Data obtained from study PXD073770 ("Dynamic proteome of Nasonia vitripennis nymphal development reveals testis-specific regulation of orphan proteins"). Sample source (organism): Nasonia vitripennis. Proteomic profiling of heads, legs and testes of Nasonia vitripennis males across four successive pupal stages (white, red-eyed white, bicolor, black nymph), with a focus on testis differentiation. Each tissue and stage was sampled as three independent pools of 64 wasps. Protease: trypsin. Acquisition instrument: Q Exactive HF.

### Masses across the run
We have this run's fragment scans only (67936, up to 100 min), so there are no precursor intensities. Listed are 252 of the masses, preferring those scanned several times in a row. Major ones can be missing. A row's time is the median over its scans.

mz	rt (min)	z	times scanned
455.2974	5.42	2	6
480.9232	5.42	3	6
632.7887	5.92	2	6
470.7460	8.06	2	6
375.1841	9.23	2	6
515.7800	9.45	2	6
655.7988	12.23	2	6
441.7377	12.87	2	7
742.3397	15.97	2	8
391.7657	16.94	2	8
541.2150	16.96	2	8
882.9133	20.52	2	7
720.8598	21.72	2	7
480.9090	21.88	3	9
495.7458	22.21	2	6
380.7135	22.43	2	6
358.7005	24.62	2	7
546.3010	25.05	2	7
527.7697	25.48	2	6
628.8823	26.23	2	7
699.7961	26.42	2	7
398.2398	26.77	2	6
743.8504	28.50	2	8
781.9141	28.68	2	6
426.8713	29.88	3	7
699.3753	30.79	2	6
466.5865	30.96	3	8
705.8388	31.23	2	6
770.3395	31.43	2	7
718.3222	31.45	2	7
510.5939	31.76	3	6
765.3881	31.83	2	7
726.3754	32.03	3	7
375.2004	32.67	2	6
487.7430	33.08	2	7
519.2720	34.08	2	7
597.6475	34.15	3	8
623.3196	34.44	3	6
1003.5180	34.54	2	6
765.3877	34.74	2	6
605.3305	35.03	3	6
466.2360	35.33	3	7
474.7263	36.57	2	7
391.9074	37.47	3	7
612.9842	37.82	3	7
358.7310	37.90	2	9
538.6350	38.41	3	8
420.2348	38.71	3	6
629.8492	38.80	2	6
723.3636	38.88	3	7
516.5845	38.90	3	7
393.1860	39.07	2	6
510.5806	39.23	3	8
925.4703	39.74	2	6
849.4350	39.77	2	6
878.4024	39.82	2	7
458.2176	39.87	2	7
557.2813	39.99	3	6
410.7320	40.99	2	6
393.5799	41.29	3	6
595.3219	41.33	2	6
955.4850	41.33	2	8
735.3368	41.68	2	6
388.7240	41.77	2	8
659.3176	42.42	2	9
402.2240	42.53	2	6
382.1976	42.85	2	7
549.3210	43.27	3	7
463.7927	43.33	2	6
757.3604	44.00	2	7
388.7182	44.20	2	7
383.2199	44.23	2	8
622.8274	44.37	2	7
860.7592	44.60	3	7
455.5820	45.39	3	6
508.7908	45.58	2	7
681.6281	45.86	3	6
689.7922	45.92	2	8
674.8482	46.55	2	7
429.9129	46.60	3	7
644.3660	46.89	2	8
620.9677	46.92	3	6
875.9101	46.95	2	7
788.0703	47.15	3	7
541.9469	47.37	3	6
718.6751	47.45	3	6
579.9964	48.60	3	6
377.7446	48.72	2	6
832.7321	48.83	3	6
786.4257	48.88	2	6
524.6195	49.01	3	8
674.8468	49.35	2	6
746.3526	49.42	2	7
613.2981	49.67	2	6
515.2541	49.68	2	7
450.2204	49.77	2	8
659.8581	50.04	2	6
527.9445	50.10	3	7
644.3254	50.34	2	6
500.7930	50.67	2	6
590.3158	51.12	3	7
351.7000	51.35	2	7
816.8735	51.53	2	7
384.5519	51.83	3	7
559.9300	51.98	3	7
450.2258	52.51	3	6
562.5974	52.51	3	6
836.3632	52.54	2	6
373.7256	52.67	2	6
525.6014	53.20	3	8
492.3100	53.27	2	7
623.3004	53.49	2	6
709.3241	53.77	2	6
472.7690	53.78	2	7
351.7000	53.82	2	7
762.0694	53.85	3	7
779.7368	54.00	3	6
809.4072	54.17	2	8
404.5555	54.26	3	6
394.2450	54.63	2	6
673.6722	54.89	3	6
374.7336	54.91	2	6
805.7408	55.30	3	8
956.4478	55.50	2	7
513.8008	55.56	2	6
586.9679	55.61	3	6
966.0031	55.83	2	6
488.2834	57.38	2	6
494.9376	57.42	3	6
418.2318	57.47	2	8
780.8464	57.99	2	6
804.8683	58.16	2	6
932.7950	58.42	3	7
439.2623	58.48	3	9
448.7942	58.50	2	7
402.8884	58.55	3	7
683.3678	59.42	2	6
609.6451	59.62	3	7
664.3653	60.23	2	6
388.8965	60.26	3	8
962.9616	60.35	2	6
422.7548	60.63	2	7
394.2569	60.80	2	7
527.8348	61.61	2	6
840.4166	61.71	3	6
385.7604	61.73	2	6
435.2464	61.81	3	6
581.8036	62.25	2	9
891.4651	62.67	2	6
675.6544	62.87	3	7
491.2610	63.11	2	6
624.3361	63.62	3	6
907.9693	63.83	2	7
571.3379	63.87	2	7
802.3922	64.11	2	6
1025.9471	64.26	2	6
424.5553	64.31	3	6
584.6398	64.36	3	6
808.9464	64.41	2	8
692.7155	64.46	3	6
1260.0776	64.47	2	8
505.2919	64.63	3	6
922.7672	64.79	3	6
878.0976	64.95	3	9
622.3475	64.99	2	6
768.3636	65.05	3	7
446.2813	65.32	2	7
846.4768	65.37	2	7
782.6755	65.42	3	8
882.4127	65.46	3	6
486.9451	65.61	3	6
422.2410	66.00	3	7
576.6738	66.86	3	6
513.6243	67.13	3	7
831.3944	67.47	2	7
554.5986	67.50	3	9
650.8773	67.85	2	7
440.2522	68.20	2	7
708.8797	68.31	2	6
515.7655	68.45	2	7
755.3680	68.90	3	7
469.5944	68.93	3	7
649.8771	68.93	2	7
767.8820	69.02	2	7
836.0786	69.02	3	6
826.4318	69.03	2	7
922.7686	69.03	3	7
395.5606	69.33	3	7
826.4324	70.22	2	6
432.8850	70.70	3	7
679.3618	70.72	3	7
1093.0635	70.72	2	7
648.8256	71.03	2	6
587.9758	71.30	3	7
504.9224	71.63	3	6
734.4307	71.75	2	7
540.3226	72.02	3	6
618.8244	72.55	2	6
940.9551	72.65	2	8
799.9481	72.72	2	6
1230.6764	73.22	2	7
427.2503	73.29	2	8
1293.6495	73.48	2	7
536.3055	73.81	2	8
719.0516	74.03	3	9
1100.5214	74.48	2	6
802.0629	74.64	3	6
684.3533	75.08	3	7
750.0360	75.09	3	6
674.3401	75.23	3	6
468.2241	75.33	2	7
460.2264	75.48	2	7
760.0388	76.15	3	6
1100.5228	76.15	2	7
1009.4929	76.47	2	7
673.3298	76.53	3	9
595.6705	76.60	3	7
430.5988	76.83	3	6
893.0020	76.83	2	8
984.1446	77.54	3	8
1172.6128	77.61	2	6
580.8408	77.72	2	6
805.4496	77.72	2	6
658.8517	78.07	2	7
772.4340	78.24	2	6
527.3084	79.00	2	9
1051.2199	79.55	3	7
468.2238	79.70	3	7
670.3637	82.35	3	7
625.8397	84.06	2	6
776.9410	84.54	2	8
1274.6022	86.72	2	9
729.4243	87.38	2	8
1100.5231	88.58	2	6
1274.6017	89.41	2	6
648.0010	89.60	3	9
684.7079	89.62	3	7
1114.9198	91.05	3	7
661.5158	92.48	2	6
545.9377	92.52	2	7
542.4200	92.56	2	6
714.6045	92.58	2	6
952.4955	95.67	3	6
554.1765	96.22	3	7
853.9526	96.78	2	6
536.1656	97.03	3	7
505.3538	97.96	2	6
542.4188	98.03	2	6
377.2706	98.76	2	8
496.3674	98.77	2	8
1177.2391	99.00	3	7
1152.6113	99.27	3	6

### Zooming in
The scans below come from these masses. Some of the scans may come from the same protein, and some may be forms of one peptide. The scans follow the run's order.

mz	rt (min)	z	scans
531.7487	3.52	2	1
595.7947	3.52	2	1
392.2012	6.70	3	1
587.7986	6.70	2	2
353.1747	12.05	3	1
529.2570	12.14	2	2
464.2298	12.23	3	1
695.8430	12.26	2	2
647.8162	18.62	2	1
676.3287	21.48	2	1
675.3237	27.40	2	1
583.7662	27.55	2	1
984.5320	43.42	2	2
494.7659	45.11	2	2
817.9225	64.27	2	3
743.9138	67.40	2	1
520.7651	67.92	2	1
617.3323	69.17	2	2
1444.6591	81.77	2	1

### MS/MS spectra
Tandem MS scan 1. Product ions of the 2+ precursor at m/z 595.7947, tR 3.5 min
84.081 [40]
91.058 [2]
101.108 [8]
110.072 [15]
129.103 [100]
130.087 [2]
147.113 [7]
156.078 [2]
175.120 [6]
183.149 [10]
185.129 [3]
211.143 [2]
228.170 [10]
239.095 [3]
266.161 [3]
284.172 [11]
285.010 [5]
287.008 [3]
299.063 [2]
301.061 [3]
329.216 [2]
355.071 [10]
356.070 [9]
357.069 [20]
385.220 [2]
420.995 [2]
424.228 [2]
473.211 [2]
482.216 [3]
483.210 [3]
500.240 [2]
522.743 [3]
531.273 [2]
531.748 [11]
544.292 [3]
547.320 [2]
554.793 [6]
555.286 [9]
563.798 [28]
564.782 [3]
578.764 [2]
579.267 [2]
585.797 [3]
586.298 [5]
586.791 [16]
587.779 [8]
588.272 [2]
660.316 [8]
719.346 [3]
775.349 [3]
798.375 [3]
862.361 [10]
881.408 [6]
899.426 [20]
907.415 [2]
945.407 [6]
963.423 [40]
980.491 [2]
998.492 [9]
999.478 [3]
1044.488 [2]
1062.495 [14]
Annotated peaks: 147.113 [y1], 284.172 [y2], 385.220 [y3], 660.316 [y5], 775.349 [y6], 862.361 [y7], 963.423 [y8], 482.216 [y8++], 1062.495 [y9], 531.748 [y9++], 228.170 [b2], 329.216 [b3], 531.273 [b5], 907.415 [b8], 1044.488 [b9], 522.743 [b9++], 129.103 [y1-H2O], 130.087 [y1-NH3], 266.161 [y2-H2O], 798.375 [y7-CH4SO], 899.426 [y8-CH4SO], 945.407 [y8-H2O], 473.211 [y8-H2O++], 998.492 [y9-CH4SO], 211.143 [b2-NH3], 101.108 [a1], 563.798 [precursor-CH4SO++], 586.791 [precursor-H2O++], 84.081 [K-NH3 immonium], 110.072 [H immonium]
First choice: KVTSDM[Oxidation]QTHK 0.99
Source protein: Adenylyl cyclase-associated protein (A0A7M7QVC2)

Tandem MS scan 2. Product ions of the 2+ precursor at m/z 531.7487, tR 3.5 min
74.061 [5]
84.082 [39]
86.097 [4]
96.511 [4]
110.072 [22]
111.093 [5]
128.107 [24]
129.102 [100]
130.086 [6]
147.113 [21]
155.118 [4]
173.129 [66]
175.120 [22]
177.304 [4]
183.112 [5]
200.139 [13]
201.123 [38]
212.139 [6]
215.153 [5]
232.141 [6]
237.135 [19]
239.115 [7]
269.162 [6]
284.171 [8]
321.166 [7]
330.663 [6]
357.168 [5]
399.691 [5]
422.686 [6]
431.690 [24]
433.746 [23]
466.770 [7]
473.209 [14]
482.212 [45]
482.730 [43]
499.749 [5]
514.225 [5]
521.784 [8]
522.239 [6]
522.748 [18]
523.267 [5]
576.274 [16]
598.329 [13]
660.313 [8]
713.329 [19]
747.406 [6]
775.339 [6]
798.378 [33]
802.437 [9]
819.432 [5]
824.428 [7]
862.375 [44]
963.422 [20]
Compared with scan 1, this peptide measures about 128.09 Da lighter. Shared peaks include that scan's y1, y2, y5, y6, y7, y8 and y8++. Moved by the same mass: that scan's b3 to 201.123 (b2 here).
Annotated peaks: 147.113 [y1], 284.171 [y2], 660.313 [y5], 330.663 [y5++], 775.339 [y6], 862.375 [y7], 431.690 [y7++], 963.422 [y8], 482.212 [y8++], 201.123 [b2], 129.102 [y1-H2O], 130.086 [y1-NH3], 798.378 [y7-CH4SO], 399.691 [y7-CH4SO++], 422.686 [y7-H2O++], 473.209 [y8-H2O++], 183.112 [b2-H2O], 173.129 [a2], 499.749 [precursor-CH4SO++], 522.748 [precursor-H2O++], 239.115 [internal TH], 74.061 [T immonium], 84.082 [K-NH3 immonium], 110.072 [H immonium]
First choice: VTSDM[Oxidation]QTHK 0.99
Source protein: Adenylyl cyclase-associated protein (A0A7M7QVC2)

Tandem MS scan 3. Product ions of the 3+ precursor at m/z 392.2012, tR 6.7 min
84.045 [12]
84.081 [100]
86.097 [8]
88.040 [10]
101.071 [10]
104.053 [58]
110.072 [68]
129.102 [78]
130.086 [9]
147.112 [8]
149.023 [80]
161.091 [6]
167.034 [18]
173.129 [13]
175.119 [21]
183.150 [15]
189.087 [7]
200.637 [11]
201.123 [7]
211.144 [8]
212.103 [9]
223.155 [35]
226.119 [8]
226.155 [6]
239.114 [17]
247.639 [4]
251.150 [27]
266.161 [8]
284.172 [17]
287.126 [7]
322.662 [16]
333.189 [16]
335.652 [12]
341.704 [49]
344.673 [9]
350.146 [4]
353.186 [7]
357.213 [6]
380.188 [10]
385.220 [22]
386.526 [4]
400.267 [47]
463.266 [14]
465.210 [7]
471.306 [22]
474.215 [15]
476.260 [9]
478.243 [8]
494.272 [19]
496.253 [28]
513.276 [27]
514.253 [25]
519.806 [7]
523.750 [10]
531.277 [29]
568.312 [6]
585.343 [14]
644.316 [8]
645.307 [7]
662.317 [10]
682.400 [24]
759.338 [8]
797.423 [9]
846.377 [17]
Compared with scan 1, the neutral mass is about 15.99 Da lighter. Shared peaks include scan 1's b5, y1, y2 and y3. Shifted by that mass, divided by the ion's charge: that scan's y5 to 644.316, y6 to 759.338, y7 to 846.377, y8++ to 474.215, y9++ to 523.750.
Annotated peaks: 147.112 [y1], 284.172 [y2], 385.220 [y3], 513.276 [y4], 644.316 [y5], 322.662 [y5++], 759.338 [y6], 846.377 [y7], 474.215 [y8++], 523.750 [y9++], 531.277 [b5], 662.317 [b6], 129.102 [y1-H2O], 130.086 [y1-NH3], 266.161 [y2-H2O], 496.253 [y4-NH3], 465.210 [y8-H2O++], 211.144 [b2-NH3], 514.253 [b5-NH3], 386.526 [precursor-NH3+++], 84.045 [Q-NH3 immonium], 84.081 [K-NH3 immonium], 88.040 [D immonium], 101.071 [Q immonium], 104.053 [M immonium], 110.072 [H immonium]
First choice: KVTSDMQTHK 0.99
Source protein: Adenylyl cyclase-associated protein (A0A7M7QVC2)
Probably co-isolated: HIKDPNAPKR [z=3] - 175.119 [y1], 251.150 [b2], 400.267 [y3], 471.306 [y4], 494.272 [b4], 585.343 [y5], 682.400 [y6], 797.423 [y7]

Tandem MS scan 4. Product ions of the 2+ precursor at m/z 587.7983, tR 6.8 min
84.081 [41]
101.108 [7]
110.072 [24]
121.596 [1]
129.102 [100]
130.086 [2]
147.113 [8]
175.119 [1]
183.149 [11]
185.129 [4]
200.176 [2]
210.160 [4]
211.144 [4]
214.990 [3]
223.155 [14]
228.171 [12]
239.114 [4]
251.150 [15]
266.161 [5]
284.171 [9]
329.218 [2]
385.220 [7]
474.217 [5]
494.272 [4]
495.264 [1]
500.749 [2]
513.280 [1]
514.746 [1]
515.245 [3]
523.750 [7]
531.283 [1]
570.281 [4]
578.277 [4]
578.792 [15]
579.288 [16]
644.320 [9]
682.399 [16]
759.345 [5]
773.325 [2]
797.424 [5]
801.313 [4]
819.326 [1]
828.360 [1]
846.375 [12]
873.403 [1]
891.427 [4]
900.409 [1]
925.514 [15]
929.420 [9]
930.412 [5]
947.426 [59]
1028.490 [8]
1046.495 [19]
The same neutral mass as scan 3, at another charge and at about the same time. The peaks in common include scan 3's y2, y3, y4, y5, y6, y7, y8++ and y9++.
Annotated peaks: 147.113 [y1], 284.171 [y2], 385.220 [y3], 513.280 [y4], 644.320 [y5], 759.345 [y6], 846.375 [y7], 947.426 [y8], 474.217 [y8++], 1046.495 [y9], 523.750 [y9++], 228.171 [b2], 329.218 [b3], 531.283 [b5], 891.427 [b8], 1028.490 [b9], 514.746 [b9++], 129.102 [y1-H2O], 130.086 [y1-NH3], 266.161 [y2-H2O], 495.264 [y4-H2O], 828.360 [y7-H2O], 929.420 [y8-H2O], 210.160 [b2-H2O], 211.144 [b2-NH3], 101.108 [a1], 200.176 [a2], 578.792 [precursor-H2O++], 579.288 [precursor-NH3++], 239.114 [internal TH], 84.081 [K-NH3 immonium], 110.072 [H immonium]
First choice: KVTSDMQTHK 0.99
Source protein: Adenylyl cyclase-associated protein (A0A7M7QVC2)

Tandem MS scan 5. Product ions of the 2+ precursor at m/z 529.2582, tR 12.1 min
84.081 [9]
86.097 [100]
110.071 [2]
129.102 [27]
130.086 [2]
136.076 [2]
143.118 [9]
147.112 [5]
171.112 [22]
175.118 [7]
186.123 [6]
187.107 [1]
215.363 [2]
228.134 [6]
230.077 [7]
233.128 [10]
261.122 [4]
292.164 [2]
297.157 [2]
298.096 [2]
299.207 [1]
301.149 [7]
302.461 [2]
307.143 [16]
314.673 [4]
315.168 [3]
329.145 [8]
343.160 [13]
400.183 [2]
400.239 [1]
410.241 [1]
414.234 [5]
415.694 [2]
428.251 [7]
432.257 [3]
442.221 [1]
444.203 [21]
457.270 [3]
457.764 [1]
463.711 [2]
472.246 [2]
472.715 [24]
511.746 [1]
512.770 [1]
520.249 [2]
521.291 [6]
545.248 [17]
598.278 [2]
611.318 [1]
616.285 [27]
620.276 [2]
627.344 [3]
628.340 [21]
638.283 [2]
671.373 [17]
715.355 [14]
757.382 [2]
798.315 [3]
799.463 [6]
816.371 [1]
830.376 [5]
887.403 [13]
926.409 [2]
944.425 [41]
Annotated peaks: 147.112 [y1], 307.143 [y2], 444.203 [y3], 545.248 [y4], 616.285 [y5], 715.355 [y6], 830.376 [y7], 415.694 [y7++], 887.403 [y8], 944.425 [y9], 472.715 [y9++], 171.112 [b2], 228.134 [b3], 343.160 [b4], 129.102 [y1-H2O], 130.086 [y1-NH3], 598.278 [y5-H2O], 926.409 [y9-H2O], 463.711 [y9-H2O++], 143.118 [a2], 315.168 [a4], 520.249 [precursor-H2O++], 230.077 [internal GGD], 298.096 [internal HC[Carbamidomethyl]], 329.145 [internal GGDV], 84.081 [K-NH3 immonium], 86.097 [L/I immonium], 110.071 [H immonium]
First choice: IGGDVATHC[Carbamidomethyl]K 0.99
Source protein: Adenylyl cyclase-associated protein (A0A7M7QVC2)

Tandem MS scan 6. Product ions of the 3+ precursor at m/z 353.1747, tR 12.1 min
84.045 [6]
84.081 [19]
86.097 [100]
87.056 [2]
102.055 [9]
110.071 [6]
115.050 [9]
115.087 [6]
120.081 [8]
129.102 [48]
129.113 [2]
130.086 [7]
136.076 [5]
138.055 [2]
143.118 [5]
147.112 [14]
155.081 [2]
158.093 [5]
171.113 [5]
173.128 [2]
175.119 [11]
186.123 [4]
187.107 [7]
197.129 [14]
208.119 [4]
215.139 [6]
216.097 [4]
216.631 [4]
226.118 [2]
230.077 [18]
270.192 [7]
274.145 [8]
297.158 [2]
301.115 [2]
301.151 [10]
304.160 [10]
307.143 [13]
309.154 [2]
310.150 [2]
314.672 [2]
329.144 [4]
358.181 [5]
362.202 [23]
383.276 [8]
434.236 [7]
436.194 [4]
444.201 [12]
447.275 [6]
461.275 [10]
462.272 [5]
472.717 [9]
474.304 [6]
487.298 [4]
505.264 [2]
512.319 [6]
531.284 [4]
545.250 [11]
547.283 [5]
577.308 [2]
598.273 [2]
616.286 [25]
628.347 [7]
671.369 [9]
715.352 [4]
The same neutral mass as scan 5, in a different charge state and at about the same time. Recurring here: that scan's b2, y1, y2, y3, y4, y5, y6 and y9++.
Annotated peaks: 147.112 [y1], 307.143 [y2], 444.201 [y3], 545.250 [y4], 616.286 [y5], 715.352 [y6], 358.181 [y6++], 472.717 [y9++], 171.113 [b2], 129.102 [y1-H2O], 130.086 [y1-NH3], 598.273 [y5-H2O], 143.118 [a2], 230.077 [internal GGD], 310.150 [internal ATH], 329.144 [internal GGDV], 84.081 [K-NH3 immonium], 86.097 [L/I immonium], 110.071 [H immonium]
First choice: IGGDVATHC[Carbamidomethyl]K 0.99
Source protein: Adenylyl cyclase-associated protein (A0A7M7QVC2)

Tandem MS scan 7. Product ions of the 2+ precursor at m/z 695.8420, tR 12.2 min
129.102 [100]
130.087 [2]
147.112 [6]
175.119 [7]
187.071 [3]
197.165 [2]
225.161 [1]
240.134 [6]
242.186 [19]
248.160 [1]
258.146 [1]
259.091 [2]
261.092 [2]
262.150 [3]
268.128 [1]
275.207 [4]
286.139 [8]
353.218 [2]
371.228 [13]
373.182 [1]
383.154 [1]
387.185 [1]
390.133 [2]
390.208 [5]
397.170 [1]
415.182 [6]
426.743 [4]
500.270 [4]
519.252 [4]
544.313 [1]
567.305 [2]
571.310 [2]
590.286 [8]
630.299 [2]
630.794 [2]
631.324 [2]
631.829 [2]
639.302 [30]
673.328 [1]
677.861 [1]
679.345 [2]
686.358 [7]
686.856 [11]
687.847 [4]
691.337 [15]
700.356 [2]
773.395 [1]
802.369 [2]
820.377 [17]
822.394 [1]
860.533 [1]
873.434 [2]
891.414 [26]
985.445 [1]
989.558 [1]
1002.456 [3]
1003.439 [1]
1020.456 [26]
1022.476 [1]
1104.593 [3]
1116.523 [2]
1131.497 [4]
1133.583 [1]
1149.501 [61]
Annotated peaks: 175.119 [y1], 262.150 [y2], 390.208 [y3], 519.252 [y4], 590.286 [y5], 691.337 [y6], 820.377 [y7], 891.414 [y8], 1020.456 [y9], 1149.501 [y10], 639.302 [y11++], 242.186 [b2], 371.228 [b3], 500.270 [b4], 571.310 [b5], 700.356 [b6], 373.182 [y3-NH3], 673.328 [y6-H2O], 802.369 [y7-H2O], 1002.456 [y9-H2O], 1003.439 [y9-NH3], 1131.497 [y10-H2O], 630.299 [y11-H2O++], 630.794 [y11-NH3++], 225.161 [b2-NH3], 353.218 [b3-H2O], 240.134 [internal KE-H2O], 258.146 [internal KE], 259.091 [internal EE], 387.185 [internal KEE]
First choice: IKEEAETAEQSR 0.99
Source protein: Adenylyl cyclase-associated protein (A0A7M7QVC2)

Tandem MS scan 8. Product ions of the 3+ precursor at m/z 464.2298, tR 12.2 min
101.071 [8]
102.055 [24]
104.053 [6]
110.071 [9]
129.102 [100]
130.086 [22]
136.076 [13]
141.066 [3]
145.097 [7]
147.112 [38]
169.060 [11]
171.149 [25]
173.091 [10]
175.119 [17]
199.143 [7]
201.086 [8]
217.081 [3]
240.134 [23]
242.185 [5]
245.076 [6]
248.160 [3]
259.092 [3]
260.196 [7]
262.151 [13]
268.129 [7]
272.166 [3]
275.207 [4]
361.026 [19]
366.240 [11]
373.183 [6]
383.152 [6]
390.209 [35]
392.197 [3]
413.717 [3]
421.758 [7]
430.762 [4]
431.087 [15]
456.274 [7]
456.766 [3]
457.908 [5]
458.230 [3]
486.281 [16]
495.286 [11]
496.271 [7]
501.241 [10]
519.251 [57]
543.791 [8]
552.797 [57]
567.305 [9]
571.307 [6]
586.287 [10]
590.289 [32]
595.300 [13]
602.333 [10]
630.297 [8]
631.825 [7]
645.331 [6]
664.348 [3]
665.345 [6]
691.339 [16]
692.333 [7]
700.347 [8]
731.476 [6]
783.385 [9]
The same neutral mass as scan 7, in a different charge state and at about the same time. Shared peaks include that scan's b5, b6, y1, y2, y3, y4, y5 and y6.
Annotated peaks: 175.119 [y1], 262.151 [y2], 390.209 [y3], 519.251 [y4], 590.289 [y5], 691.339 [y6], 242.185 [b2], 571.307 [b5], 700.347 [b6], 501.241 [b9++], 373.183 [y3-NH3], 630.297 [y11-H2O++], 783.385 [b7-H2O], 392.197 [b7-H2O++], 458.230 [precursor-H2O+++], 101.071 [Q immonium], 102.055 [E immonium]
First choice: IKEEAETAEQSR 0.98
Source protein: Adenylyl cyclase-associated protein (A0A7M7QVC2)

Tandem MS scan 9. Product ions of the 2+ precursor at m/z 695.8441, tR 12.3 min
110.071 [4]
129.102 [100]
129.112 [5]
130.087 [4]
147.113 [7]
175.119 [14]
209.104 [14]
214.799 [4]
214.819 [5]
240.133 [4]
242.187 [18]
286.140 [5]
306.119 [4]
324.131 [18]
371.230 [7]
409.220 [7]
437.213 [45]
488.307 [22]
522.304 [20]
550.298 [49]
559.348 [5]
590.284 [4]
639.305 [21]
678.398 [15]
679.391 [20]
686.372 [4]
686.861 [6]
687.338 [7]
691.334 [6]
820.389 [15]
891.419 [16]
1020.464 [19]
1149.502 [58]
The same precursor as scan 7 and at about the same time. The peaks in common include that scan's y1, y5, y6, y7, y8, y9, y10 and y11++.
Annotated peaks: 175.119 [y1], 590.284 [y5], 691.334 [y6], 820.389 [y7], 891.419 [y8], 1020.464 [y9], 1149.502 [y10], 639.305 [y11++], 242.187 [b2], 371.230 [b3], 437.213 [y8-H2O++], 687.338 [precursor-NH3++]
First choice: IKEEAETAEQSR 0.99
Source protein: Adenylyl cyclase-associated protein (A0A7M7QVC2)

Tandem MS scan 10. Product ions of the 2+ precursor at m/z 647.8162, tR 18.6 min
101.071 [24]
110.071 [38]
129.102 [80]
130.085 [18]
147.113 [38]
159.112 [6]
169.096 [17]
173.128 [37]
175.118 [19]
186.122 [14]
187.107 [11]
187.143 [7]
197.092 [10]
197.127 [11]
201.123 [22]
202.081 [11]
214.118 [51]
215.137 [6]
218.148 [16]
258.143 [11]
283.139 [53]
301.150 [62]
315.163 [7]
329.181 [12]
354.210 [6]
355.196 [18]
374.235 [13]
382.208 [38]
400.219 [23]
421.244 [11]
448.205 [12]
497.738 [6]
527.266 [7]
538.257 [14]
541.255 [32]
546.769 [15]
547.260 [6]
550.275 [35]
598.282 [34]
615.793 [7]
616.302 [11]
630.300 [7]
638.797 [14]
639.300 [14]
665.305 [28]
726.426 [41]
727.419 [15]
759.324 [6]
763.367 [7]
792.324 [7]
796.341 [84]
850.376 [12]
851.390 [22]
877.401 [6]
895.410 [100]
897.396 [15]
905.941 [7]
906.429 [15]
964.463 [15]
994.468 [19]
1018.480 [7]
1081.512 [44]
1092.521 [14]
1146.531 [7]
Annotated peaks: 147.113 [y1], 550.275 [y4], 665.305 [y5], 796.341 [y6], 895.410 [y7], 448.205 [y7++], 994.468 [y8], 497.738 [y8++], 1081.512 [y9], 541.255 [y9++], 598.282 [y10++], 214.118 [b2], 301.150 [b3], 400.219 [b4], 129.102 [y1-H2O], 130.085 [y1-NH3], 877.401 [y7-H2O], 197.092 [b2-NH3], 283.139 [b3-H2O], 382.208 [b4-H2O], 186.122 [a2], 639.300 [precursor-NH3++], 159.112 [internal SV-CO], 169.096 [internal SV-H2O], 187.107 [internal SV], 202.081 [internal NS]
First choice: VNSVVMDSC[Carbamidomethyl]RK 0.99
Source protein: Adenylyl cyclase-associated protein (A0A7M7QVC2)

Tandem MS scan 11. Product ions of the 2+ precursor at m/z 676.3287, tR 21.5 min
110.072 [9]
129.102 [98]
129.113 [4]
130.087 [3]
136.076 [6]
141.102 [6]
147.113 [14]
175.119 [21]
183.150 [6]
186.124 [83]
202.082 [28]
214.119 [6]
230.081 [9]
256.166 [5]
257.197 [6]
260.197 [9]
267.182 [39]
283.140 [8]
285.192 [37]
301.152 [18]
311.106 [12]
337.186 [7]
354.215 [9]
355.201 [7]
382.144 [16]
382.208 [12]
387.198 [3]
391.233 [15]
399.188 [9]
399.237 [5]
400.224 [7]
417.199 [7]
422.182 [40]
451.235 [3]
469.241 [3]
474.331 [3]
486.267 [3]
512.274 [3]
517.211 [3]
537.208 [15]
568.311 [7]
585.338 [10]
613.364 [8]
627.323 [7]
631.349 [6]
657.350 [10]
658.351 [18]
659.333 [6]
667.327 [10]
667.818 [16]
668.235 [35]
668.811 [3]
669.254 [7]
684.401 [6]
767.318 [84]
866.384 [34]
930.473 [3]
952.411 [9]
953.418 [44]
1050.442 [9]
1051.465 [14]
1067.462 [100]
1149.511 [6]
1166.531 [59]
Annotated peaks: 175.119 [y1], 422.182 [y3], 537.208 [y4], 767.318 [y6], 866.384 [y7], 953.418 [y8], 1067.462 [y9], 1166.531 [y10], 186.124 [b2], 285.192 [b3], 399.237 [b4], 486.267 [b5], 585.338 [b6], 684.401 [b7], 930.473 [b9], 1050.442 [y9-NH3], 1149.511 [y10-NH3], 267.182 [b3-H2O], 382.208 [b4-NH3], 469.241 [b5-NH3], 568.311 [b6-NH3], 257.197 [a3], 667.327 [precursor-H2O++], 667.818 [precursor-NH3++], 202.082 [internal NS], 214.119 [internal VN], 283.140 [internal VNS-H2O], 301.152 [internal VNS], 129.113 [R immonium]
First choice: GKVNSVVMDSC[Carbamidomethyl]R 0.99
Source protein: Adenylyl cyclase-associated protein (A0A7M7QVC2)

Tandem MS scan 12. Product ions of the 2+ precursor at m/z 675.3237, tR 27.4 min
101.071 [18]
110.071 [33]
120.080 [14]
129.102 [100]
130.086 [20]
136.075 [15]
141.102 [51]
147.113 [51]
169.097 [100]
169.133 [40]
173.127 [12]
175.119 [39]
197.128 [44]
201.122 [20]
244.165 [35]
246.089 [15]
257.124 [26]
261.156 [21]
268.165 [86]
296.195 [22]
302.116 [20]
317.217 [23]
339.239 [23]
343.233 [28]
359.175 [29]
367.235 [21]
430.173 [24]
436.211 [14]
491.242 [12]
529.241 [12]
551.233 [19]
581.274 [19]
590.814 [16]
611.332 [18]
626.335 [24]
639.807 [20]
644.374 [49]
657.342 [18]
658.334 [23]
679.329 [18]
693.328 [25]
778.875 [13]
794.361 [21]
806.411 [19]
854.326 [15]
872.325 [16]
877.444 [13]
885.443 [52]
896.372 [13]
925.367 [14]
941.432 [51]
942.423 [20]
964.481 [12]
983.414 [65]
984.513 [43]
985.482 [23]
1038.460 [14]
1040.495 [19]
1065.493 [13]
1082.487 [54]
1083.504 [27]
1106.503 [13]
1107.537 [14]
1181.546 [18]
Annotated peaks: 147.113 [y1], 343.233 [y3], 983.414 [y9], 1082.487 [y10], 1181.546 [y11], 639.807 [y12++], 169.097 [b2], 268.165 [b3], 367.235 [b4], 129.102 [y1-H2O], 130.086 [y1-NH3], 885.443 [y9-H3PO4], 984.513 [y10-H3PO4], 590.814 [y12-H3PO4++], 141.102 [a2], 339.239 [a4], 626.335 [precursor-H3PO4++], 296.195 [internal PVV]
First choice: APVVSNNTGS[Phospho]PVK 0.80; else APVVSNNT[Phospho]GSPVK 0.15
Source protein: Adenylyl cyclase-associated protein (A0A7M7QVC2)

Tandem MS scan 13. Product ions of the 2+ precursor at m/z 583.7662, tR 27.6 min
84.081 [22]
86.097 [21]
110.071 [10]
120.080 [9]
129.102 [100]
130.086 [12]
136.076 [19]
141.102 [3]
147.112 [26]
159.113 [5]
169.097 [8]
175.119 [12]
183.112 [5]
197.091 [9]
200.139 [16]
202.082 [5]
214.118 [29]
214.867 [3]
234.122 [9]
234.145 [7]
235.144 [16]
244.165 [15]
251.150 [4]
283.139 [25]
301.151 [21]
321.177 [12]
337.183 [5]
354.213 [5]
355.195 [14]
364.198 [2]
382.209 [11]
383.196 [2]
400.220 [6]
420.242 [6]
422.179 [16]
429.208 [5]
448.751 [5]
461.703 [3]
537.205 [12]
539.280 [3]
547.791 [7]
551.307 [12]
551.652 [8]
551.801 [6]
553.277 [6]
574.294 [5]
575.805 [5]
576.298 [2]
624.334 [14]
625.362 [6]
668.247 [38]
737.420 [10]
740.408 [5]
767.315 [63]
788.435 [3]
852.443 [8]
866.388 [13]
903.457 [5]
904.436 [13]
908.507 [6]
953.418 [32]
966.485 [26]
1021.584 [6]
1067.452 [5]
Relative to scan 10, the neutral mass is about 128.10 Da lighter. Shared peaks include scan 10's b2, b3 and b4. Moved by the same mass: scan 10's y4 to 422.179 (y3 here), y5 to 537.205 (y4 here), y6 to 668.247 (y5 here), y7 to 767.315 (y6 here), y8 to 866.388 (y7 here).
Annotated peaks: 175.119 [y1], 422.179 [y3], 537.205 [y4], 668.247 [y5], 767.315 [y6], 866.388 [y7], 953.418 [y8], 1067.452 [y9], 214.118 [b2], 301.151 [b3], 400.220 [b4], 197.091 [b2-NH3], 283.139 [b3-H2O], 382.209 [b4-H2O], 383.196 [b4-NH3]
First choice: VNSVVMDSC[Carbamidomethyl]R 0.99
Source protein: Adenylyl cyclase-associated protein (A0A7M7QVC2)
Probably co-isolated: AKNDLGFVSSK [z=2] - 147.112 [y1], 200.139 [b2], 234.145 [y2], 321.177 [y3], 420.242 [y4], 429.208 [b4], 624.334 [y6], 737.420 [y7], 852.443 [y8], 966.485 [y9]

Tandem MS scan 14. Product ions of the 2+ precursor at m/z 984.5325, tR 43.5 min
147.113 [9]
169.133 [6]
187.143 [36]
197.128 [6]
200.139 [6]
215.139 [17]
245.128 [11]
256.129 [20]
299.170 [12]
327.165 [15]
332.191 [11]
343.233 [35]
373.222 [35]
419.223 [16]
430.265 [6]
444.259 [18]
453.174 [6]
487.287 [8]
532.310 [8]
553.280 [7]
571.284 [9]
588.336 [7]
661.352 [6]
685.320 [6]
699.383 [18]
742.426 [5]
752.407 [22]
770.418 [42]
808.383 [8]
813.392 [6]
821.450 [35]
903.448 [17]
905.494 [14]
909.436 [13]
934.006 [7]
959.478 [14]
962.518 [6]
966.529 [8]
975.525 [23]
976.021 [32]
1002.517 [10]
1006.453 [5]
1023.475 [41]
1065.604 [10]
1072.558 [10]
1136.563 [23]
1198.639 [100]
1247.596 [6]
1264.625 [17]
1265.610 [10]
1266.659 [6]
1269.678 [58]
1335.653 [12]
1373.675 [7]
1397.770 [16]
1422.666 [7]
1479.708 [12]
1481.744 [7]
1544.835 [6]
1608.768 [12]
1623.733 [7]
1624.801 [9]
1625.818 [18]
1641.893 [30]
Annotated peaks: 147.113 [y1], 343.233 [y3], 430.265 [y4], 487.287 [y5], 588.336 [y6], 903.448 [y9], 1002.517 [y10], 1198.639 [y12], 1269.678 [y13], 1397.770 [y14], 1544.835 [y15], 1641.893 [y16], 821.450 [y16++], 905.494 [y18++], 934.006 [y19++], 256.129 [b3], 327.165 [b4], 571.284 [b6], 699.383 [b7], 770.418 [b8], 966.529 [b10], 1065.604 [b11], 1625.818 [b17], 553.280 [b6-H2O], 752.407 [b8-H2O], 299.170 [a4], 742.426 [a8], 975.525 [precursor-H2O++], 976.021 [precursor-NH3++], 169.133 [internal PV-CO], 197.128 [internal PV], 200.139 [internal KA], 245.128 [internal PF], 373.222 [internal PFK], 444.259 [internal APFK]
First choice: TGPAPFKAPVVSNNTGSPVK 0.99
Source protein: Adenylyl cyclase-associated protein (A0A7M7QVC2)
Probably co-isolated: TIEGSGSAQINTM[Oxidation]ELSGGAK [z=2] - 215.139 [b2], 332.191 [y4], 419.223 [y5], 532.310 [y6], 661.352 [y7], 808.383 [y8], 909.436 [y9], 1023.475 [y10], 1136.563 [y11], 1335.653 [y13], 1479.708 [y15]

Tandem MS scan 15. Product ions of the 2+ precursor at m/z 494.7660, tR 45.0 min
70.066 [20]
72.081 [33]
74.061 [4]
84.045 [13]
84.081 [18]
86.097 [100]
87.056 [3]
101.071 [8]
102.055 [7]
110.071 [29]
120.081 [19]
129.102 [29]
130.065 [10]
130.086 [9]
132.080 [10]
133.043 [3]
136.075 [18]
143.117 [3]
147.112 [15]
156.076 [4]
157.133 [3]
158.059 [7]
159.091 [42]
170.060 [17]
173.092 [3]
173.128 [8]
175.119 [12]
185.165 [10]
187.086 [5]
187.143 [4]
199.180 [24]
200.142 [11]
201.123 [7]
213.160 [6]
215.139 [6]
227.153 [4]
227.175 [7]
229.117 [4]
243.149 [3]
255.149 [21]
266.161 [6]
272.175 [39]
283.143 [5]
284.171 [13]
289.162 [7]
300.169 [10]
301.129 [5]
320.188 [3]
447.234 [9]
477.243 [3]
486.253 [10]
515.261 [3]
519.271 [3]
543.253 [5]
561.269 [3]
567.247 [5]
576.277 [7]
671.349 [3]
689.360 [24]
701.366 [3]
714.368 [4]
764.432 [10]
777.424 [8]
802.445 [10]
Annotated peaks: 147.112 [y1], 284.171 [y2], 447.234 [y3], 576.277 [y4], 689.360 [y5], 802.445 [y6], 300.169 [b2], 129.102 [y1-H2O], 130.086 [y1-NH3], 266.161 [y2-H2O], 671.349 [y5-H2O], 272.175 [a2], 486.253 [precursor-NH3++], 199.180 [internal LI-CO], 227.175 [internal LI], 301.129 [internal YH], 543.253 [internal IEYH], 84.045 [E-H2O immonium], 84.081 [K-NH3 immonium], 86.097 [L/I immonium], 102.055 [E immonium], 110.071 [H immonium], 136.075 [Y immonium], 159.091 [W immonium]
First choice: WLIEYHK 0.99
Source protein: Adenylyl cyclase-associated protein (A0A7M7QVC2)

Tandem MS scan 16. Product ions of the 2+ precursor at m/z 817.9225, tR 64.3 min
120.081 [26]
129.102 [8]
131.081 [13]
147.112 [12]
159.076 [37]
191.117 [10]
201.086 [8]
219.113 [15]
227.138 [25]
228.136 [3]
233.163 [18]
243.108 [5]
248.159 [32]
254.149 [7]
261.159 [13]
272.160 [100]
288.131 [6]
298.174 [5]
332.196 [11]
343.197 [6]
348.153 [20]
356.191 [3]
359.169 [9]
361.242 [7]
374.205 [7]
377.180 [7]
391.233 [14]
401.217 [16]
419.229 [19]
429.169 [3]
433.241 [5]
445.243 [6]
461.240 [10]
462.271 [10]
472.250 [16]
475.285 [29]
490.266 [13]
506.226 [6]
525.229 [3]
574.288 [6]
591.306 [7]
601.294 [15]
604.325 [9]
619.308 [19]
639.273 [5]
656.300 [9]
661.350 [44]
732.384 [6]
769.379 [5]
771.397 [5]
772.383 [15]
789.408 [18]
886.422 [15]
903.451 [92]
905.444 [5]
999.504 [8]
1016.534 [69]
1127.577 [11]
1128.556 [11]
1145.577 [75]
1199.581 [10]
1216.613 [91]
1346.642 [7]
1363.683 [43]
Annotated peaks: 147.112 [y1], 248.159 [y2], 361.242 [y3], 475.285 [y4], 604.325 [y5], 661.350 [y6], 789.408 [y7], 903.451 [y8], 1016.534 [y9], 1145.577 [y10], 1216.613 [y11], 1363.683 [y12], 159.076 [b2], 272.160 [b3], 419.229 [b4], 490.266 [b5], 619.308 [b6], 732.384 [b7], 129.102 [y1-H2O], 771.397 [y7-H2O], 772.383 [y7-NH3], 886.422 [y8-NH3], 999.504 [y9-NH3], 1127.577 [y10-H2O], 1128.556 [y10-NH3], 1199.581 [y11-NH3], 254.149 [b3-H2O], 401.217 [b4-H2O], 472.250 [b5-H2O], 601.294 [b6-H2O], 131.081 [a2], 391.233 [a4], 462.271 [a5], 191.117 [internal FA-CO], 201.086 [internal AE], 219.113 [internal FA], 233.163 [internal LF-CO], 243.108 [internal NQ], 261.159 [internal LF], 332.196 [internal ALF], 348.153 [internal FAE], 356.191 [internal INQ], 429.169 [internal NQGE], 461.240 [internal LFAE], 120.081 [F immonium]
First choice: SALFAEINQGENITK 0.99
Source protein: Adenylyl cyclase-associated protein (A0A7M7QVC2)

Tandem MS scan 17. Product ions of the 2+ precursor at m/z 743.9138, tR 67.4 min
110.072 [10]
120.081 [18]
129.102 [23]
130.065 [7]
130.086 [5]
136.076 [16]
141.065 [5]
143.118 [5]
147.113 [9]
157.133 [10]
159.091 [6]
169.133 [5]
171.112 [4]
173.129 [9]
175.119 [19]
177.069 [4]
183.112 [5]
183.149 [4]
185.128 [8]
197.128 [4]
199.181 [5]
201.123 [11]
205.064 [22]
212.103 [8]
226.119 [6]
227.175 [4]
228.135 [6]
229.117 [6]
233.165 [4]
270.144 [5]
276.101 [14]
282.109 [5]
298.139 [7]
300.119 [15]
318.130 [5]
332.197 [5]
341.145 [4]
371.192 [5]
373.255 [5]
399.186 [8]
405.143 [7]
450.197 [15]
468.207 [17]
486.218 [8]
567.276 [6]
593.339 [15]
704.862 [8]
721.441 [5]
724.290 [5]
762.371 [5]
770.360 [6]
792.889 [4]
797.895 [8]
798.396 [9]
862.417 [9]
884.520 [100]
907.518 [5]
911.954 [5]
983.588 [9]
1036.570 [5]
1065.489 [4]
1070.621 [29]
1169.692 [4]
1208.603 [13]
Annotated peaks: 175.119 [y1], 373.255 [y3], 884.520 [y8], 983.588 [y9], 1070.621 [y10], 1169.692 [y11], 318.130 [b3], 300.119 [b3-H2O], 399.186 [b4-H2O], 486.218 [b5-H2O], 371.192 [internal SVPS]
First choice: ESTVSVPSVVEVVR 0.90
Source protein: Adenylyl cyclase-associated protein (A0A7M7QVC2)
Probably co-isolated: M[Oxidation]GAEVEADSLGDEWKGYVVR [z=3] - 205.064 [b2], 276.101 [b3], 405.143 [b4], 593.339 [y5], 721.441 [y6], 907.518 [y7], 1208.603 [y10]

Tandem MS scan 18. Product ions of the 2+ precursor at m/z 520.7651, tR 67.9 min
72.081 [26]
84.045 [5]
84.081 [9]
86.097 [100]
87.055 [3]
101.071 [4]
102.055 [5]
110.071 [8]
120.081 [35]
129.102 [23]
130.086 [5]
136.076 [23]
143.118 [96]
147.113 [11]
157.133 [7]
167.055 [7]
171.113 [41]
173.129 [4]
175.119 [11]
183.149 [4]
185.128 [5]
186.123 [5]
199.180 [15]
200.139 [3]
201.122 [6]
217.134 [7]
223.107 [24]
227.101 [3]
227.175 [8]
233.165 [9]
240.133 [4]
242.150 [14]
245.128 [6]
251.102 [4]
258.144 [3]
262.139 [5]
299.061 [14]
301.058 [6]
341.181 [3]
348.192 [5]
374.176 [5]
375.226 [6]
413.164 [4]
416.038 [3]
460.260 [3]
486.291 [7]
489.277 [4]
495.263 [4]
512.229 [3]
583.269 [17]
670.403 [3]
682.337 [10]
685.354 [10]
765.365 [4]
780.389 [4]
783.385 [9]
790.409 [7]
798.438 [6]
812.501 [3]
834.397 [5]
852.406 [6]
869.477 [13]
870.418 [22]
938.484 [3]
Annotated peaks: 413.164 [y4], 512.229 [y5], 583.269 [y6], 682.337 [y7], 783.385 [y8], 870.418 [y9], 171.113 [b2], 258.144 [b3], 852.406 [b9], 240.133 [b3-H2O], 341.181 [b4-H2O], 834.397 [b9-H2O], 143.118 [a2], 173.129 [internal LS-CO], 201.122 [internal LS], 72.081 [V immonium], 86.097 [L/I immonium]
First choice: GLSTVAVDSLG with a sodium ion in place of a proton (+21.982 Da) (unlocalised) 0.90
Source protein: Adenylyl cyclase-associated protein (A0A7M7QVC2)

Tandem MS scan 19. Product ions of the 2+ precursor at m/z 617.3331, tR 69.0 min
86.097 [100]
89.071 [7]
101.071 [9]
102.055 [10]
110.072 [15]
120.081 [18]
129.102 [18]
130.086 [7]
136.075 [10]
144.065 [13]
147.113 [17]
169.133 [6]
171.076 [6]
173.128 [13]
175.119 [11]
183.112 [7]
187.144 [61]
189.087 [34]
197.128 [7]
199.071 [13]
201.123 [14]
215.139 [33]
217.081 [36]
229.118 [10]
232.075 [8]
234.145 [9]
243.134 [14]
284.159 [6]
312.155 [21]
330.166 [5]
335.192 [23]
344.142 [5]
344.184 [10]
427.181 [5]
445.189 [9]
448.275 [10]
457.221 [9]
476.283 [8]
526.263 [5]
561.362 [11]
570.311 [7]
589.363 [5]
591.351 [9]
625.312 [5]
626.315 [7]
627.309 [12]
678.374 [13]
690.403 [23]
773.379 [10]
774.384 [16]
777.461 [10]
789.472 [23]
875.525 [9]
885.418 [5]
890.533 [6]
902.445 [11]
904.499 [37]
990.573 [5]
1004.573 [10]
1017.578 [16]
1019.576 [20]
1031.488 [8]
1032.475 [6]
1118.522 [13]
Annotated peaks: 147.113 [y1], 234.145 [y2], 335.192 [y3], 448.275 [y4], 561.362 [y5], 690.403 [y6], 789.472 [y7], 904.499 [y8], 1017.578 [y9], 217.081 [b2], 330.166 [b3], 445.189 [b4], 129.102 [y1-H2O], 130.086 [y1-NH3], 199.071 [b2-H2O], 312.155 [b3-H2O], 427.181 [b4-H2O], 189.087 [a2], 187.144 [internal TL-CO], 197.128 [internal TL-H2O], 201.123 [internal LD-CO], 215.139 [internal TL], 229.118 [internal LD], 243.134 [internal EL], 344.142 [internal DVE], 86.097 [L/I immonium], 102.055 [E immonium]
First choice: DTLDVELITSK 0.99
Source protein: Adenylyl cyclase-associated protein (A0A7M7QVC2)

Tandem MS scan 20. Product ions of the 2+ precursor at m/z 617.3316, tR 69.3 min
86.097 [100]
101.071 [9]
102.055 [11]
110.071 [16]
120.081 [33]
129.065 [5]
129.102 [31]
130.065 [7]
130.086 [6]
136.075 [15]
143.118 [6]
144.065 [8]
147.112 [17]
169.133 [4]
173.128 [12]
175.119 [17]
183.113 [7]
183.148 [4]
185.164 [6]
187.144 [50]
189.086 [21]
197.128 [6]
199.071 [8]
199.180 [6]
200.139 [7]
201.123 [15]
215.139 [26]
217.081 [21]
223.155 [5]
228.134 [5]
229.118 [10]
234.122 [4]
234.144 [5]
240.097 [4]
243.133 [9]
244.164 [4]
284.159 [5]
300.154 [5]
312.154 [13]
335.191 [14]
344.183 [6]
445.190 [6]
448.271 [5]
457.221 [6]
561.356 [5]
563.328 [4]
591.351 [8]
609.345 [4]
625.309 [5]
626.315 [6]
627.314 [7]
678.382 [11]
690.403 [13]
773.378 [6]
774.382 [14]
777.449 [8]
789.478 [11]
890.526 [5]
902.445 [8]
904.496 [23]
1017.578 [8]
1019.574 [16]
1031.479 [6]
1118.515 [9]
Same precursor as scan 19 and at about the same time. Shared peaks include scan 19's y1, y2, y3, y4, y5, y6, y8 and y9.
Annotated peaks: 147.112 [y1], 234.144 [y2], 335.191 [y3], 448.271 [y4], 561.356 [y5], 690.403 [y6], 904.496 [y8], 1017.578 [y9], 217.081 [b2], 445.190 [b4], 129.102 [y1-H2O], 130.086 [y1-NH3], 199.071 [b2-H2O], 312.154 [b3-H2O], 189.086 [a2], 86.097 [L/I immonium], 102.055 [E immonium]
First choice: DTLDVELITSK 0.99
Source protein: Adenylyl cyclase-associated protein (A0A7M7QVC2)

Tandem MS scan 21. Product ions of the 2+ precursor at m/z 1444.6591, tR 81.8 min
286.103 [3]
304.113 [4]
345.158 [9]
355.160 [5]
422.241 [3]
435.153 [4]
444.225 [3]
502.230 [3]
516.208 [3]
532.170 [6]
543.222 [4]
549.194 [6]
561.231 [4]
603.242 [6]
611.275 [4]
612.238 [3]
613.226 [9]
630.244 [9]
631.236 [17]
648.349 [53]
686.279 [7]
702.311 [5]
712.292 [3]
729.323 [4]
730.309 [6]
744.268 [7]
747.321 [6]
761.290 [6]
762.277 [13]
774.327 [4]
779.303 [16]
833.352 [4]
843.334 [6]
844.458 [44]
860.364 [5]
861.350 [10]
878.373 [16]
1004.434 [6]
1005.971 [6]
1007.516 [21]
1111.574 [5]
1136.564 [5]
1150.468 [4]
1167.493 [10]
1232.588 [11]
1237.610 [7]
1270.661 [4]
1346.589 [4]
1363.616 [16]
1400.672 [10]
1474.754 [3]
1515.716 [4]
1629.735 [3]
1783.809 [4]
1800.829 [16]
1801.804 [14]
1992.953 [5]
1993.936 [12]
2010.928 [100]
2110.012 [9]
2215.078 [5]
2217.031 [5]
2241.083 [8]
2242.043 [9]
Annotated peaks: 422.241 [y3], 844.458 [y7], 1007.516 [y8], 1136.564 [y9], 1237.610 [y10], 1400.672 [y11], 1515.716 [y12], 1629.735 [y13], 1800.829 [y15], 2010.928 [y17], 1005.971 [y17++], 2110.012 [y18], 2241.083 [y19], 304.113 [b3], 435.153 [b4], 549.194 [b5], 779.303 [b7], 878.373 [b8], 1783.809 [y15-NH3], 1992.953 [y17-H2O], 1993.936 [y17-NH3], 286.103 [b3-H2O], 532.170 [b5-NH3], 630.244 [b6-H2O], 631.236 [b6-NH3], 761.290 [b7-H2O], 762.277 [b7-NH3], 860.364 [b8-H2O], 861.350 [b8-NH3], 345.158 [internal MNV], 355.160 [internal PEQ], 444.225 [internal NVMV], 502.230 [internal PEQF], 611.275 [internal PIGNND]
First choice: SSEMNVMVPIGNNDYTEYPVPEQFK 0.99
Source protein: Adenylyl cyclase-associated protein (A0A7M7QVC2)

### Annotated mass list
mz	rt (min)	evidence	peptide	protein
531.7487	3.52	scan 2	VTSDM[Oxidation]QTHK	Adenylyl cyclase-associated protein (A0A7M7QVC2)
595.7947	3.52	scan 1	KVTSDM[Oxidation]QTHK	Adenylyl cyclase-associated protein (A0A7M7QVC2)
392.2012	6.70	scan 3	KVTSDMQTHK	Adenylyl cyclase-associated protein (A0A7M7QVC2)
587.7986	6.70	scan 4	KVTSDMQTHK	Adenylyl cyclase-associated protein (A0A7M7QVC2)
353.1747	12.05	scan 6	IGGDVATHC[Carbamidomethyl]K	Adenylyl cyclase-associated protein (A0A7M7QVC2)
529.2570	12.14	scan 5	IGGDVATHC[Carbamidomethyl]K	Adenylyl cyclase-associated protein (A0A7M7QVC2)
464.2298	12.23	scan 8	IKEEAETAEQSR	Adenylyl cyclase-associated protein (A0A7M7QVC2)
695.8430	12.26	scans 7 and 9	IKEEAETAEQSR	Adenylyl cyclase-associated protein (A0A7M7QVC2)
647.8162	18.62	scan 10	VNSVVMDSC[Carbamidomethyl]RK	Adenylyl cyclase-associated protein (A0A7M7QVC2)
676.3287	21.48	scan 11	GKVNSVVMDSC[Carbamidomethyl]R	Adenylyl cyclase-associated protein (A0A7M7QVC2)
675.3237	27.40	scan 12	APVVSNNTGS[Phospho]PVK (site uncertain)	Adenylyl cyclase-associated protein (A0A7M7QVC2)
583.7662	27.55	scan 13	VNSVVMDSC[Carbamidomethyl]R	Adenylyl cyclase-associated protein (A0A7M7QVC2)
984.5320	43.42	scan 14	TGPAPFKAPVVSNNTGSPVK	Adenylyl cyclase-associated protein (A0A7M7QVC2)
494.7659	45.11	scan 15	WLIEYHK	Adenylyl cyclase-associated protein (A0A7M7QVC2)
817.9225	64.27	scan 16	SALFAEINQGENITK	Adenylyl cyclase-associated protein (A0A7M7QVC2)
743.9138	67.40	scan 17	ESTVSVPSVVEVVR	Adenylyl cyclase-associated protein (A0A7M7QVC2)
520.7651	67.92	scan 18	GLSTVAVDSLG with a sodium ion in place of a proton (+21.982 Da); the site is not settled	Adenylyl cyclase-associated protein (A0A7M7QVC2)
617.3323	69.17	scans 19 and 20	DTLDVELITSK	Adenylyl cyclase-associated protein (A0A7M7QVC2)
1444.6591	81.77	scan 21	SSEMNVMVPIGNNDYTEYPVPEQFK	Adenylyl cyclase-associated protein (A0A7M7QVC2)

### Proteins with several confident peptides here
- Scans 1, 2, 3, 4, 5, 6, 7, 8, 9, 10, 11, 12, 13, 14, 15, 16, 17, 18, 19, 20 and 21: 15 peptides of Adenylyl cyclase-associated protein (A0A7M7QVC2). These scans cover residues 146-157, 694-707, 732-741, 909-923, 927-936, 942-961, 983-989, 1019-1031, 1077-1112 and 1119-1129 of its 1129 residues.